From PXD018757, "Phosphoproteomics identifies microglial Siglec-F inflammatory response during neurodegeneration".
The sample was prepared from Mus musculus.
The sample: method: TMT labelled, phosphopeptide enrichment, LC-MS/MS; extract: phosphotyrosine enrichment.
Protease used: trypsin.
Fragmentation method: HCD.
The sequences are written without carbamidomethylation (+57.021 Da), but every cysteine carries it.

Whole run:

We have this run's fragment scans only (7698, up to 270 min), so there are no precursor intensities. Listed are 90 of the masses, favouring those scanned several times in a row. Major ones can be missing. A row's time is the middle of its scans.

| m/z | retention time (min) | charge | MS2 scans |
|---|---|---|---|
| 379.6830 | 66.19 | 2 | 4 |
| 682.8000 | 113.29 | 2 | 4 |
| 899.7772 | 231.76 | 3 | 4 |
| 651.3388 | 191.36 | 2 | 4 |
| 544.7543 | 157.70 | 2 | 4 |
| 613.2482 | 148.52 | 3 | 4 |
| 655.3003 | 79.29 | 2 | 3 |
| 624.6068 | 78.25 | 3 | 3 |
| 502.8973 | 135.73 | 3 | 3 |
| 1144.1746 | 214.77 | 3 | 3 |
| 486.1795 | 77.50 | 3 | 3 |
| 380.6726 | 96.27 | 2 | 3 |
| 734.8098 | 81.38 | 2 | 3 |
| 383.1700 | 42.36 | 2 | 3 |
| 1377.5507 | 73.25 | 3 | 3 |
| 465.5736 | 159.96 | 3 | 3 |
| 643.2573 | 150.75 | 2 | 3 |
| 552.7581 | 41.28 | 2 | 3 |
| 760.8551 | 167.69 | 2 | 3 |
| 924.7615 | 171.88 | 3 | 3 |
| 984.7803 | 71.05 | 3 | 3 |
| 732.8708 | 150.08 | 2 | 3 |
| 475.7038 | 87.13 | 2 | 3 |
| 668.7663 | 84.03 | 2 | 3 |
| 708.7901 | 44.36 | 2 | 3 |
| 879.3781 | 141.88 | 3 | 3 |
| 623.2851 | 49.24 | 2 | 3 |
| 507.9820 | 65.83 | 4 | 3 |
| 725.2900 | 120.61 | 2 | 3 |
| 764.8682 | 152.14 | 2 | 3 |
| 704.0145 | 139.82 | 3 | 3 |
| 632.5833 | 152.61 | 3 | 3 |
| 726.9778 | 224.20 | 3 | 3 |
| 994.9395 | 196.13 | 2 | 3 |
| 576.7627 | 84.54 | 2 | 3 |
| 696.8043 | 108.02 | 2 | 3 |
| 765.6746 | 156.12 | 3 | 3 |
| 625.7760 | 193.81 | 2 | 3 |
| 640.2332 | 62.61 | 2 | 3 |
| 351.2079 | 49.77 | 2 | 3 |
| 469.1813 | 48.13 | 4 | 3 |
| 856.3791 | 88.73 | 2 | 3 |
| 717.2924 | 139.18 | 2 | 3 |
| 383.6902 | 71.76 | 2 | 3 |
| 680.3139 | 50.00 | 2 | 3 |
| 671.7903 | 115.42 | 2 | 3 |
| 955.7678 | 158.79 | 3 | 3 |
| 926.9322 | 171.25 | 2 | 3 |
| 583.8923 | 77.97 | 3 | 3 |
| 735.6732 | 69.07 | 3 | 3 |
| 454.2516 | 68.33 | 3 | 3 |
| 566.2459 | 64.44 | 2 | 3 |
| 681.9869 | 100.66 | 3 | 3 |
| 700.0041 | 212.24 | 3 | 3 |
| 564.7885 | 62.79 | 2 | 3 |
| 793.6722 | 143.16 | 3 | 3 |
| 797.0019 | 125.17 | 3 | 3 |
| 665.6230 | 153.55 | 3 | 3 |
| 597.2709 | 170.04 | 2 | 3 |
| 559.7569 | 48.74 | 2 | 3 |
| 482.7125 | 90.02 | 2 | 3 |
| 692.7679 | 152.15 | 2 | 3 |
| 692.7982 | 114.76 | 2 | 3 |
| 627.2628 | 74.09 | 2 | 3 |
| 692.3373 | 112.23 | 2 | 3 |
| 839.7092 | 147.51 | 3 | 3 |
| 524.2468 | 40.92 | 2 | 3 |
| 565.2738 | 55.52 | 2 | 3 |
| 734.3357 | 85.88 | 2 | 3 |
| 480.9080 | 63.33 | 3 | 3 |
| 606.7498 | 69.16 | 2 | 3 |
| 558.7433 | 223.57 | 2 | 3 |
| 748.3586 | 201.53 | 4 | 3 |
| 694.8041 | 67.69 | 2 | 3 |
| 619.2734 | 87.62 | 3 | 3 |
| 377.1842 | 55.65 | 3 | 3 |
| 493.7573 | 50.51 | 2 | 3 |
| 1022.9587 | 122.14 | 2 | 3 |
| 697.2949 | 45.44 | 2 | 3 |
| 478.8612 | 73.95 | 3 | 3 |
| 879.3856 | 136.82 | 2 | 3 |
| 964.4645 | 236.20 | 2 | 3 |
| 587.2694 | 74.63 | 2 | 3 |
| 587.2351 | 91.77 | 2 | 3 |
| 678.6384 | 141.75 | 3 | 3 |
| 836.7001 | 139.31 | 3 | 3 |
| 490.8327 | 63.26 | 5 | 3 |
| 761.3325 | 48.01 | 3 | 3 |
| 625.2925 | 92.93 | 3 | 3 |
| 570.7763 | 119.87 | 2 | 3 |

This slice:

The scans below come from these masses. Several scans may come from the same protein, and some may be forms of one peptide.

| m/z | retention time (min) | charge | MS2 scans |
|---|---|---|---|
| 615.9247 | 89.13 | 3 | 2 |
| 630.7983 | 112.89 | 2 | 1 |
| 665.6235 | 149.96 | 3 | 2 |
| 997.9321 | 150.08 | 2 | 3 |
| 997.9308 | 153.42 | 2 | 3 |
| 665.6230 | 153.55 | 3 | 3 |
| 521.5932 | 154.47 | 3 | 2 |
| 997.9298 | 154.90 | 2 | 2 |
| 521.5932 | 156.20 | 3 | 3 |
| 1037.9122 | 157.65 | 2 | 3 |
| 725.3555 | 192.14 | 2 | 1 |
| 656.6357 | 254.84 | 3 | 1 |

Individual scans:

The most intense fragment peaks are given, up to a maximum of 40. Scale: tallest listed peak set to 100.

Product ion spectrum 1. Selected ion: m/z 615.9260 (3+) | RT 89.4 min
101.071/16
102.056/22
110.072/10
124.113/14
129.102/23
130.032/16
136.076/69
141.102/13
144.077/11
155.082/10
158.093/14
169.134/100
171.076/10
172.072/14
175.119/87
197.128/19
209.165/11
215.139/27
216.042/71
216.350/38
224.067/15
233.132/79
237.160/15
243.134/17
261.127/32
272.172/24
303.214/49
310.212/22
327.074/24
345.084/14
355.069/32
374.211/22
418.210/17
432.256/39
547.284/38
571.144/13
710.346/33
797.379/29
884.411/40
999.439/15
ID: M[+15.9949]LLEY[+79.9663]TDSSYDEKR
Confidence in the match: fairly high, 85%
Competing matches: M[+15.9949]LLEYT[+79.9663]DSSYDEKR [very low, 15%]
Protein: Glutathione S-transferase Mu 1 (Gstm1, P10649)
Peak labels, assuming the first: imm. E at 102.06, imm. Y at 136.08, y1-NH3 at 158.09, y1 at 175.12, b2-CH4SO at 197.13, int LE-CO at 215.14, imm. Y(ph) at 216.04, a2 at 233.13, int LE at 243.13, b2 at 261.13, y2 at 303.21, b3-CH4SO at 310.21, int Y[+79.9663]T-H2O at 327.07, int Y[+79.9663]T at 345.08, b3 at 374.21, y3 at 432.26, y4 at 547.28, y5 at 710.35, y6 at 797.38, y7 at 884.41, y8 at 999.44

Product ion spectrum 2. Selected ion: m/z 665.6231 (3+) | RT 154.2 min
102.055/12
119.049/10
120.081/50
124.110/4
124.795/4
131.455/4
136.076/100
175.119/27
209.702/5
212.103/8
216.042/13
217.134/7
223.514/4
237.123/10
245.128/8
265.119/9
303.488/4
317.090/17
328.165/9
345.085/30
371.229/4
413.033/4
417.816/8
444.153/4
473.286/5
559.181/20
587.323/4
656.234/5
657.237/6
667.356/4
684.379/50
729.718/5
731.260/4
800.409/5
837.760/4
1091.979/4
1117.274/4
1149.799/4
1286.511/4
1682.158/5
ID: TY[+79.9663]VDPFTYEDPNQAVR
Confidence in the match: high, 99%
Protein: Ephrin type-A receptor 4 (Epha4, Q03137)
Peak labels: imm. E at 102.06, imm. F at 120.08, imm. Y at 136.08, y1 at 175.12, int PN at 212.10, imm. Y(ph) at 216.04, int PF-CO at 217.13, int TY-CO at 237.12, int PF at 245.13, int TY at 265.12, a2 at 317.09, b2 at 345.09, b3 at 444.15, y4 at 473.29, b4 at 559.18, y5 at 587.32, b5 at 656.23, y6-NH3 at 667.36, y6 at 684.38

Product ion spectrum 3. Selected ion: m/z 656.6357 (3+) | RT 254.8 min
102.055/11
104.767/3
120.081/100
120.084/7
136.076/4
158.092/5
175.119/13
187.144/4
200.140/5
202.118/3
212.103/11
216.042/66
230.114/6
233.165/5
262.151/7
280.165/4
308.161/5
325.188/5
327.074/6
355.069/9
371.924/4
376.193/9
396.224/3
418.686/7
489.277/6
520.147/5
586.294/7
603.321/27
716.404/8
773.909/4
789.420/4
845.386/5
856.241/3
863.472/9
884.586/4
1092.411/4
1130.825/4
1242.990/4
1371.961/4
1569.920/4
ID: QTIAGDFEY[+79.9663]FLNLNSR
Confidence in the match: high, 98%
Protein: Cullin-3 (Cul3, Q9JLV5)
Peak labels: imm. E at 102.06, imm. F at 120.08, imm. Y at 136.08, y1-NH3 at 158.09, y1 at 175.12, a2 at 202.12, b2-H2O at 212.10, imm. Y(ph) at 216.04, b2 at 230.11, y2 at 262.15, b3-H2O at 325.19, y3 at 376.19, b4-H2O at 396.22, y4 at 489.28, int FEY[+79.9663] at 520.15, y5 at 603.32, y6 at 716.40, y7 at 863.47

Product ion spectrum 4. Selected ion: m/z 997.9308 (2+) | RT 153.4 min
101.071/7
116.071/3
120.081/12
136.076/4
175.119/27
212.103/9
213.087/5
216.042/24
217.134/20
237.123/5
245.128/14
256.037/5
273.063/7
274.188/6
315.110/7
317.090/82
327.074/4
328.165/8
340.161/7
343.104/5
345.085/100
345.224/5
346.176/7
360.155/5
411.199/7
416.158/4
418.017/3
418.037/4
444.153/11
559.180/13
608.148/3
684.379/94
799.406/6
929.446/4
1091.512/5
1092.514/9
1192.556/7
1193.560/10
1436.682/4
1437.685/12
Same neutral mass as scan 2, in a different charge state. The peaks in common include that scan's b2, b3, b4, y1 and y6.
ID: TY[+79.9663]VDPFTYEDPNQAVR
Confidence in the match: high, 98%
Protein: Ephrin type-A receptor 4 (Epha4, Q03137)
Peak labels: imm. Q at 101.07, imm. F at 120.08, imm. Y at 136.08, y1 at 175.12, int PN at 212.10, int DP at 213.09, imm. Y(ph) at 216.04, int PF-CO at 217.13, int PF at 245.13, y2 at 274.19, int Y[+79.9663]V-CO at 315.11, a2 at 317.09, b2-H2O at 327.07, int PFT-H2O at 328.17, int PNQ at 340.16, int Y[+79.9663]V at 343.10, b2 at 345.09, y3 at 345.22, int PFT at 346.18, int DPF at 360.16, int PNQA at 411.20, a3 at 416.16, b3 at 444.15, b4 at 559.18, y6 at 684.38, y7 at 799.41, y9 at 1091.51, y10 at 1192.56, y10 iso1 at 1193.56, y12 at 1436.68

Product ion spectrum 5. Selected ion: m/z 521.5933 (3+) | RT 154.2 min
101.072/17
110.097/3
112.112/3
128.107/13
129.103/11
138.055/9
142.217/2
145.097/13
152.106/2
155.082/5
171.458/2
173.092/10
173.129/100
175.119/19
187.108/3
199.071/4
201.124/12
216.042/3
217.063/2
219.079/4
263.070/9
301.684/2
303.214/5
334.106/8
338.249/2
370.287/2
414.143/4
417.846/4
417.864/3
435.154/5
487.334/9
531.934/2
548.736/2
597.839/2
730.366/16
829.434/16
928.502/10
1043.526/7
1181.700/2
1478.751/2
ID: TVTAM[+15.9949]DVVY[+79.9663]ALKR
Confidence in the match: high, 99%
Protein: Histone H4 (H4c1, P62806)
Peak labels: int TA-CO at 145.10, int TA-H2O at 155.08, int TA at 173.09, a2 at 173.13, y1 at 175.12, b2 at 201.12, imm. Y(ph) at 216.04, int AM[+15.9949] at 219.08, int M[+15.9949]D at 263.07, y2 at 303.21, int AM[+15.9949]D at 334.11, int VY[+79.9663]A at 414.14, int TAM[+15.9949]D at 435.15, y4 at 487.33, y5 at 730.37, y6 at 829.43, y7 at 928.50, y8 at 1043.53

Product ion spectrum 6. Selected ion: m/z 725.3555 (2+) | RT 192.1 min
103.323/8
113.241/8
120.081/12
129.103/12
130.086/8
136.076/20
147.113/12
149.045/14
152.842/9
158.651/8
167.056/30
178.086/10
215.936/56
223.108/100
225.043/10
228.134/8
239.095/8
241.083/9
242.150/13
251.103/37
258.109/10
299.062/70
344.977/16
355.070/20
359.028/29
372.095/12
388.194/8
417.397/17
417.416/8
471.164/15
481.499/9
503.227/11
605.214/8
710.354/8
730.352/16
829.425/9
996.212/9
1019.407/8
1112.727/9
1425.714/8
ID: SYIQEVVQY[+79.9663]IK
Confidence in the match: high, 99%
Protein: 1-phosphatidylinositol 4,5-bisphosphate phosphodiesterase beta-1 (Plcb1, Q9Z1B3)
Peak labels: y1-H2O at 129.10, y1-NH3 at 130.09, imm. Y at 136.08, y1 at 147.11, a2 at 223.11, b2 at 251.10, int VQY[+79.9663] at 471.16, y3 at 503.23, y5 at 730.35, y6 at 829.43

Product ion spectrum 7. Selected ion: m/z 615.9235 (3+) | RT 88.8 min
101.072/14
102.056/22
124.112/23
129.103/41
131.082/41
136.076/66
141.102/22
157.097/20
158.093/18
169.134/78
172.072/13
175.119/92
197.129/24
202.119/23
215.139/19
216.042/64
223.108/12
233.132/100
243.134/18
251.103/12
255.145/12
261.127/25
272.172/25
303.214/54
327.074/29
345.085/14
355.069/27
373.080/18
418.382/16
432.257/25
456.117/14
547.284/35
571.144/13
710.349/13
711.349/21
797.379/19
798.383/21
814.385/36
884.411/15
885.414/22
The same precursor as scan 1. Recurring here: scan 1's b2, y1, y2, y3, y4, y5, y6 and y7.
ID: M[+15.9949]LLEY[+79.9663]TDSSYDEKR
Confidence in the match: fairly high, 85%
Competing matches: M[+15.9949]LLEYT[+79.9663]DSSYDEKR [very low, 10%]
Protein: Glutathione S-transferase Mu 1 (Gstm1, P10649)
Peak labels, assuming the first: imm. E at 102.06, imm. Y at 136.08, y1-NH3 at 158.09, y1 at 175.12, b2-CH4SO at 197.13, imm. Y(ph) at 216.04, a2 at 233.13, b2 at 261.13, y2 at 303.21, y3 at 432.26, y4 at 547.28, y5 at 710.35, y6 at 797.38, y7 at 884.41

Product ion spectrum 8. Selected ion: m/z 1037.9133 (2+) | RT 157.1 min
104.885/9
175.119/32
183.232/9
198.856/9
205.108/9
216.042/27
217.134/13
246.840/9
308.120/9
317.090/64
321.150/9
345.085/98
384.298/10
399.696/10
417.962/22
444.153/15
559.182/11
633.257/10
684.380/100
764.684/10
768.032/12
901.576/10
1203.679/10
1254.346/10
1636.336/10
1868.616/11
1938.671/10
Against scan 2, this peptide measures about 79.96 Da heavier. Recurring here: that scan's b2, b3, b4, y1 and y6.
ID: TY[+79.9663]VDPFTY[+79.9663]EDPNQAVR
Confidence in the match: medium, 75%
Competing matches: TY[+79.9663]VDPFT[+79.9663]YEDPNQAVR [very low, 10%]
Protein: Ephrin type-A receptor 4 (Epha4, Q03137)
Peak labels, assuming the first: y1 at 175.12, imm. Y(ph) at 216.04, a2 at 317.09, b2 at 345.09, b3 at 444.15, b4 at 559.18, y6 at 684.38

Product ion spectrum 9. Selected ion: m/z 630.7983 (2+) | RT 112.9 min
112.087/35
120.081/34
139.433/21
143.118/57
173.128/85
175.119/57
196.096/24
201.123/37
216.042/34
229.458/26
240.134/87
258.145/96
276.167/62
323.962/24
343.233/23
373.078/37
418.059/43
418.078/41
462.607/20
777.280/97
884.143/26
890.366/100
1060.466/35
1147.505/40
ID: ISGLIY[+79.9663]EETR
Confidence in the match: high, 99%
Protein: Histone H4 (H4c1, P62806)
Peak labels: imm. R-NH3 at 112.09, a2 at 173.13, y1 at 175.12, b2 at 201.12, imm. Y(ph) at 216.04, b3-H2O at 240.13, b3 at 258.15, y2 at 276.17, int Y[+79.9663]E at 373.08, y5 at 777.28, y6 at 890.37, y8 at 1060.47, y9 at 1147.51

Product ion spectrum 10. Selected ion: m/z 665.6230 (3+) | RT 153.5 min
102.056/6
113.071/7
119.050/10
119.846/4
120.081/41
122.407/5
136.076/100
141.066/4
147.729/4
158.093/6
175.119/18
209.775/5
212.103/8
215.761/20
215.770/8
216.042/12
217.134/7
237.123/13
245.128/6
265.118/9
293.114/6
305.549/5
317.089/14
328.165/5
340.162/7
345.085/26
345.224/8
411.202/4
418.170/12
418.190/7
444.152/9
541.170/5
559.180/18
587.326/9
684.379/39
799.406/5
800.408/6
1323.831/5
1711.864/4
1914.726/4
Same neutral mass as scan 4, at another charge and at about the same time. The peaks in common include scan 4's b2, b3, b4, y1, y3, y6 and y7.
ID: TY[+79.9663]VDPFTYEDPNQAVR
Confidence in the match: high, 99%
Protein: Ephrin type-A receptor 4 (Epha4, Q03137)
Peak labels: imm. E at 102.06, imm. F at 120.08, imm. Y at 136.08, y1-NH3 at 158.09, y1 at 175.12, int PN at 212.10, imm. Y(ph) at 216.04, int PF-CO at 217.13, int TY-CO at 237.12, int PF at 245.13, int TY at 265.12, int YE at 293.11, a2 at 317.09, int PNQ at 340.16, b2 at 345.09, y3 at 345.22, int PNQA at 411.20, b3 at 444.15, b4-H2O at 541.17, b4 at 559.18, y5 at 587.33, y6 at 684.38, y7 at 799.41

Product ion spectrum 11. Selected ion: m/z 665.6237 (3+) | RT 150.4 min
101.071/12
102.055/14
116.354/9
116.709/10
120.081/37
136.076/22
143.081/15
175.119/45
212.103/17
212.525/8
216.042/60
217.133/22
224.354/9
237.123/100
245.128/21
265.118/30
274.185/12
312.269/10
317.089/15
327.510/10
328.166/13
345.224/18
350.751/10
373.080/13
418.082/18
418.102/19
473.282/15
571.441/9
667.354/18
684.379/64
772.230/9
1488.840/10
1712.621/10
Same precursor as scan 2, but 4 min earlier. A modification may sit on another residue here, which would move the fragments between the two sites. Shared peaks include that scan's y1, y4 and y6.
ID: TYVDPFTY[+79.9663]EDPNQAVR
Confidence in the match: medium, 70%
Competing matches: TYVDPFT[+79.9663]YEDPNQAVR [very low, 20%]
Protein: Ephrin type-A receptor 4 (Epha4, Q03137)
Peak labels, assuming the first: imm. Q at 101.07, imm. E at 102.06, imm. F at 120.08, imm. Y at 136.08, y1 at 175.12, int PN at 212.10, imm. Y(ph) at 216.04, int PF-CO at 217.13, a2 at 237.12, int PF at 245.13, b2 at 265.12, y2 at 274.19, y3 at 345.22, int Y[+79.9663]E at 373.08, y4 at 473.28, y6-NH3 at 667.35, y6 at 684.38

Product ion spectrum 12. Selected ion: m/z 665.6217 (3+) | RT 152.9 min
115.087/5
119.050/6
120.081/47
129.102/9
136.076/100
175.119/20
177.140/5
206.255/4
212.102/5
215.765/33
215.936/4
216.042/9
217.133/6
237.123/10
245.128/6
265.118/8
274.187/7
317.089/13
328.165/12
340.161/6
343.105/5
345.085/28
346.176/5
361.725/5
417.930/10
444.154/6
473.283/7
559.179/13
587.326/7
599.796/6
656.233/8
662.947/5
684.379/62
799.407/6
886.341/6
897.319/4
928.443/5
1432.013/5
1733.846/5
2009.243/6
The same neutral mass as scan 4, in a different charge state. Shared peaks include scan 4's b2, b3, b4, y1, y2, y6 and y7.
ID: TY[+79.9663]VDPFTYEDPNQAVR
Confidence in the match: high, 98%
Protein: Ephrin type-A receptor 4 (Epha4, Q03137)
Peak labels: imm. F at 120.08, imm. Y at 136.08, y1 at 175.12, int PN at 212.10, imm. Y(ph) at 216.04, int PF-CO at 217.13, int TY-CO at 237.12, int PF at 245.13, int TY at 265.12, y2 at 274.19, a2 at 317.09, int PFT-H2O at 328.17, int PNQ at 340.16, int Y[+79.9663]V at 343.11, b2 at 345.09, int PFT at 346.18, b3 at 444.15, y4 at 473.28, b4 at 559.18, y5 at 587.33, b5 at 656.23, y6 at 684.38, y7 at 799.41, b7-H2O at 886.34, y8 at 928.44

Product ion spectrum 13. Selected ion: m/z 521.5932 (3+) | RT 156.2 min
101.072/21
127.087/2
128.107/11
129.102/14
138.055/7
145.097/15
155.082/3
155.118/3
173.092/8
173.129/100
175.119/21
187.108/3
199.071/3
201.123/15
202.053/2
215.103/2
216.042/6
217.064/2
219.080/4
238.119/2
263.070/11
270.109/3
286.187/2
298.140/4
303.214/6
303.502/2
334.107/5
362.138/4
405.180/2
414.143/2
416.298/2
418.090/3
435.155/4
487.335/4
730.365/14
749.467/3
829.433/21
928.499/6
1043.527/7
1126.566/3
Same precursor as scan 5, but 2 min later. Shared peaks include that scan's b2, y1, y2, y4, y5, y6, y7 and y8.
ID: TVTAM[+15.9949]DVVY[+79.9663]ALKR
Confidence in the match: high, 99%
Protein: Histone H4 (H4c1, P62806)
Peak labels: int TA-CO at 145.10, int TA-H2O at 155.08, int TA at 173.09, a2 at 173.13, y1 at 175.12, int DV-CO at 187.11, b2 at 201.12, int DV at 215.10, imm. Y(ph) at 216.04, int AM[+15.9949] at 219.08, int M[+15.9949]D at 263.07, y2-NH3 at 286.19, y2 at 303.21, int AM[+15.9949]D at 334.11, int M[+15.9949]DV at 362.14, int VY[+79.9663]A at 414.14, y3 at 416.30, int TAM[+15.9949]D at 435.16, y4 at 487.34, y5 at 730.37, y6 at 829.43, y7 at 928.50, y8 at 1043.53, y9-CH4SO at 1126.57

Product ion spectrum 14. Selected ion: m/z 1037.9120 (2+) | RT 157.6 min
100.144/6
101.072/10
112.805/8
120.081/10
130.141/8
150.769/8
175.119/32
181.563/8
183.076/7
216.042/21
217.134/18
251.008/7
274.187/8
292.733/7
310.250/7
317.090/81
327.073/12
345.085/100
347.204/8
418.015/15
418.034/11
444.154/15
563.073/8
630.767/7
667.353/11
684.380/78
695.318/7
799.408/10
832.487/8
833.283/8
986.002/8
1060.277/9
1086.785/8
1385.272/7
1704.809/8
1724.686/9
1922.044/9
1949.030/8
Relative to scan 2, this peptide measures about 79.96 Da heavier. Recurring here: that scan's b2, b3, y1 and y6.
ID: TY[+79.9663]VDPFTY[+79.9663]EDPNQAVR
Confidence in the match: medium, 65%
Competing matches: TY[+79.9663]VDPFT[+79.9663]YEDPNQAVR [very low, 25%]
Protein: Ephrin type-A receptor 4 (Epha4, Q03137)
Peak labels, assuming the first: imm. Q at 101.07, imm. F at 120.08, y1 at 175.12, imm. Y(ph) at 216.04, y2 at 274.19, a2 at 317.09, b2-H2O at 327.07, b2 at 345.09, b3 at 444.15, y6-NH3 at 667.35, y6 at 684.38, y7 at 799.41

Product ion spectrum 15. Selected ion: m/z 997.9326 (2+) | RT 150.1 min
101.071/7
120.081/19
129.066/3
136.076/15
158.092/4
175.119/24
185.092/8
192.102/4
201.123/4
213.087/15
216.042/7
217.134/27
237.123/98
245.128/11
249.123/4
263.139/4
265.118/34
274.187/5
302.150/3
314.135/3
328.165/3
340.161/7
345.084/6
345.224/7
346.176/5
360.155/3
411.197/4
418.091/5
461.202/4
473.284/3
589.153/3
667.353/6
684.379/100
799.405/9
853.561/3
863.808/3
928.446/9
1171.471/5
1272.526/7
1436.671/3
Same neutral mass as scan 2, in a different charge state, but 4 min earlier. A modification may sit on another residue here, which would move the fragments between the two sites. Shared peaks include scan 2's y1, y4 and y6.
ID: TYVDPFTY[+79.9663]EDPNQAVR
Confidence in the match: high, 98%
Protein: Ephrin type-A receptor 4 (Epha4, Q03137)
Peak labels: imm. Q at 101.07, imm. F at 120.08, imm. Y at 136.08, y1-NH3 at 158.09, y1 at 175.12, int DP-CO at 185.09, int DP at 213.09, imm. Y(ph) at 216.04, int PF-CO at 217.13, a2 at 237.12, int PF at 245.13, int FT at 249.12, int YV at 263.14, b2 at 265.12, y2 at 274.19, int PNQ at 340.16, int TY[+79.9663] at 345.08, y3 at 345.22, b3-H2O at 346.18, int DPF at 360.16, int PNQA at 411.20, b4-H2O at 461.20, y4 at 473.28, int TY[+79.9663]ED at 589.15, y6-NH3 at 667.35, y6 at 684.38, y7 at 799.41, y8 at 928.45, y9 at 1171.47, y10 at 1272.53

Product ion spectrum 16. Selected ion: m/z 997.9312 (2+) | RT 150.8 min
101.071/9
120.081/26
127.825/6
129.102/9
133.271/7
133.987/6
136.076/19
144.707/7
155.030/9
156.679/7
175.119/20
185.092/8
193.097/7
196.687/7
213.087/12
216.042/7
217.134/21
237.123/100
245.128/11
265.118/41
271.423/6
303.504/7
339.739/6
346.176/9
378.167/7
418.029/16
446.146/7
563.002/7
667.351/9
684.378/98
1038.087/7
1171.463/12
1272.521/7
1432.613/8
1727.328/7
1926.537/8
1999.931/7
Same precursor as scan 15. Shared peaks include that scan's b2, y1, y6 and y10.
ID: TYVDPFTY[+79.9663]EDPNQAVR
Confidence in the match: fairly high, 90%
Protein: Ephrin type-A receptor 4 (Epha4, Q03137)
Peak labels: imm. Q at 101.07, imm. F at 120.08, imm. Y at 136.08, y1 at 175.12, int DP-CO at 185.09, int DP at 213.09, imm. Y(ph) at 216.04, int PF-CO at 217.13, a2 at 237.12, int PF at 245.13, b2 at 265.12, b3-H2O at 346.18, int YVD at 378.17, y6-NH3 at 667.35, y6 at 684.38, y10 at 1272.52

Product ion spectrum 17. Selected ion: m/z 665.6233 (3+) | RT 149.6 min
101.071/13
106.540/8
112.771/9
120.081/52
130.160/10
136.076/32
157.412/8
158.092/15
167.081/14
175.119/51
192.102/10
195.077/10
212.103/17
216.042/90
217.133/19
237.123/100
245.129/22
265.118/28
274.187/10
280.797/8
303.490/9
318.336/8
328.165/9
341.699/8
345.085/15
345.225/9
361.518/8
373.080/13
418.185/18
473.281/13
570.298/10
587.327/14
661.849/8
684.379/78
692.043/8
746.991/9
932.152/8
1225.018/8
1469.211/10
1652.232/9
Same neutral mass as scan 16, in a different charge state. Shared peaks include scan 16's b2, y1 and y6.
ID: TYVDPFTY[+79.9663]EDPNQAVR
Confidence in the match: low, 50%
Competing matches: TY[+79.9663]VDPFTYEDPNQAVR [very low, 25%]; TYVDPFT[+79.9663]YEDPNQAVR [very low, 10%]
Protein: Ephrin type-A receptor 4 (Epha4, Q03137)
Peak labels, assuming the first: imm. Q at 101.07, imm. F at 120.08, imm. Y at 136.08, y1-NH3 at 158.09, y1 at 175.12, int PN at 212.10, imm. Y(ph) at 216.04, int PF-CO at 217.13, a2 at 237.12, int PF at 245.13, b2 at 265.12, y2 at 274.19, int TY[+79.9663] at 345.09, y3 at 345.23, int Y[+79.9663]E at 373.08, y4 at 473.28, y5-NH3 at 570.30, y5 at 587.33, y6 at 684.38

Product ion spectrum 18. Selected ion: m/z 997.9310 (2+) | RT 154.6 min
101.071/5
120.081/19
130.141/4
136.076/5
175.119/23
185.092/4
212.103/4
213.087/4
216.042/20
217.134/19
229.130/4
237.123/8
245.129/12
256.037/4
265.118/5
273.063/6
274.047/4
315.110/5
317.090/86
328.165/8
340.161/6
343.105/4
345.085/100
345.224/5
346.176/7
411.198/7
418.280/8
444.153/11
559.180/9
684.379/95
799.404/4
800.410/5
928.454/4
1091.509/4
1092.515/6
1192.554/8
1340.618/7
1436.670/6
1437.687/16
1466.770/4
The same neutral mass as scan 2, in a different charge state and at about the same time. Recurring here: that scan's b2, b3, b4, y1 and y6.
ID: TY[+79.9663]VDPFTYEDPNQAVR
Confidence in the match: fairly high, 95%
Competing matches: T[+79.9663]YVDPFTYEDPNQAVR [very low, 5%]
Protein: Ephrin type-A receptor 4 (Epha4, Q03137)
Peak labels, assuming the first: imm. Q at 101.07, imm. F at 120.08, imm. Y at 136.08, y1 at 175.12, int DP-CO at 185.09, int PN at 212.10, int DP at 213.09, imm. Y(ph) at 216.04, int PF-CO at 217.13, int TY-CO at 237.12, int PF at 245.13, int TY at 265.12, int Y[+79.9663]V-CO at 315.11, a2 at 317.09, int PFT-H2O at 328.17, int PNQ at 340.16, int Y[+79.9663]V at 343.11, b2 at 345.09, y3 at 345.22, int PFT at 346.18, int PNQA at 411.20, b3 at 444.15, b4 at 559.18, y6 at 684.38, y7 at 799.40, y8 at 928.45, y9 at 1091.51, y10 at 1192.55, y12 at 1436.67

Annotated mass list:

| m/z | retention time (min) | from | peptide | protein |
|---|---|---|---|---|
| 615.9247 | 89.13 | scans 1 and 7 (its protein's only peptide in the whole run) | M[+15.9949]LLEY[+79.9663]TDSSYDEKR (site uncertain) | Gstm1 (rests on one peptide) |
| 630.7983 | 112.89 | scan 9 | ISGLIY[+79.9663]EETR | H4c1 |
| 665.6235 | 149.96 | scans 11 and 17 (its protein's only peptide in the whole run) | TYVDPFTY[+79.9663]EDPNQAVR (site uncertain) | Epha4 (rests on one peptide) |
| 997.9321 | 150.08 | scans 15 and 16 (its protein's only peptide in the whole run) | TYVDPFTY[+79.9663]EDPNQAVR | Epha4 (rests on one peptide) |
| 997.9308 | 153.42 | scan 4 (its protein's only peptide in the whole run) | TY[+79.9663]VDPFTYEDPNQAVR | Epha4 (rests on one peptide) |
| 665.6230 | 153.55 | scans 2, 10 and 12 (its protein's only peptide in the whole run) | TY[+79.9663]VDPFTYEDPNQAVR | Epha4 (rests on one peptide) |
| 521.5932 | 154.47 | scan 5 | TVTAM[+15.9949]DVVY[+79.9663]ALKR | H4c1 |
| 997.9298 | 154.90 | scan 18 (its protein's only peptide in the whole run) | TY[+79.9663]VDPFTYEDPNQAVR (site uncertain) | Epha4 (rests on one peptide) |
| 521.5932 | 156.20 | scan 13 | TVTAM[+15.9949]DVVY[+79.9663]ALKR | H4c1 |
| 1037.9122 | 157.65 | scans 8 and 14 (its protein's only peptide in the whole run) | TY[+79.9663]VDPFTY[+79.9663]EDPNQAVR (site uncertain) | Epha4 (rests on one peptide) |
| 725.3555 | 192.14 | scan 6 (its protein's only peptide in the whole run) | SYIQEVVQY[+79.9663]IK | Plcb1 (rests on one peptide) |
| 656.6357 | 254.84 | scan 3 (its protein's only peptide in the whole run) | QTIAGDFEY[+79.9663]FLNLNSR | Cul3 (rests on one peptide) |

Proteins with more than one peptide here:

- Scans 5, 9 and 13: 2 peptides of Histone H4 (H4c1, P62806). These scans cover residues 47-56 and 81-93 of its 103 residues.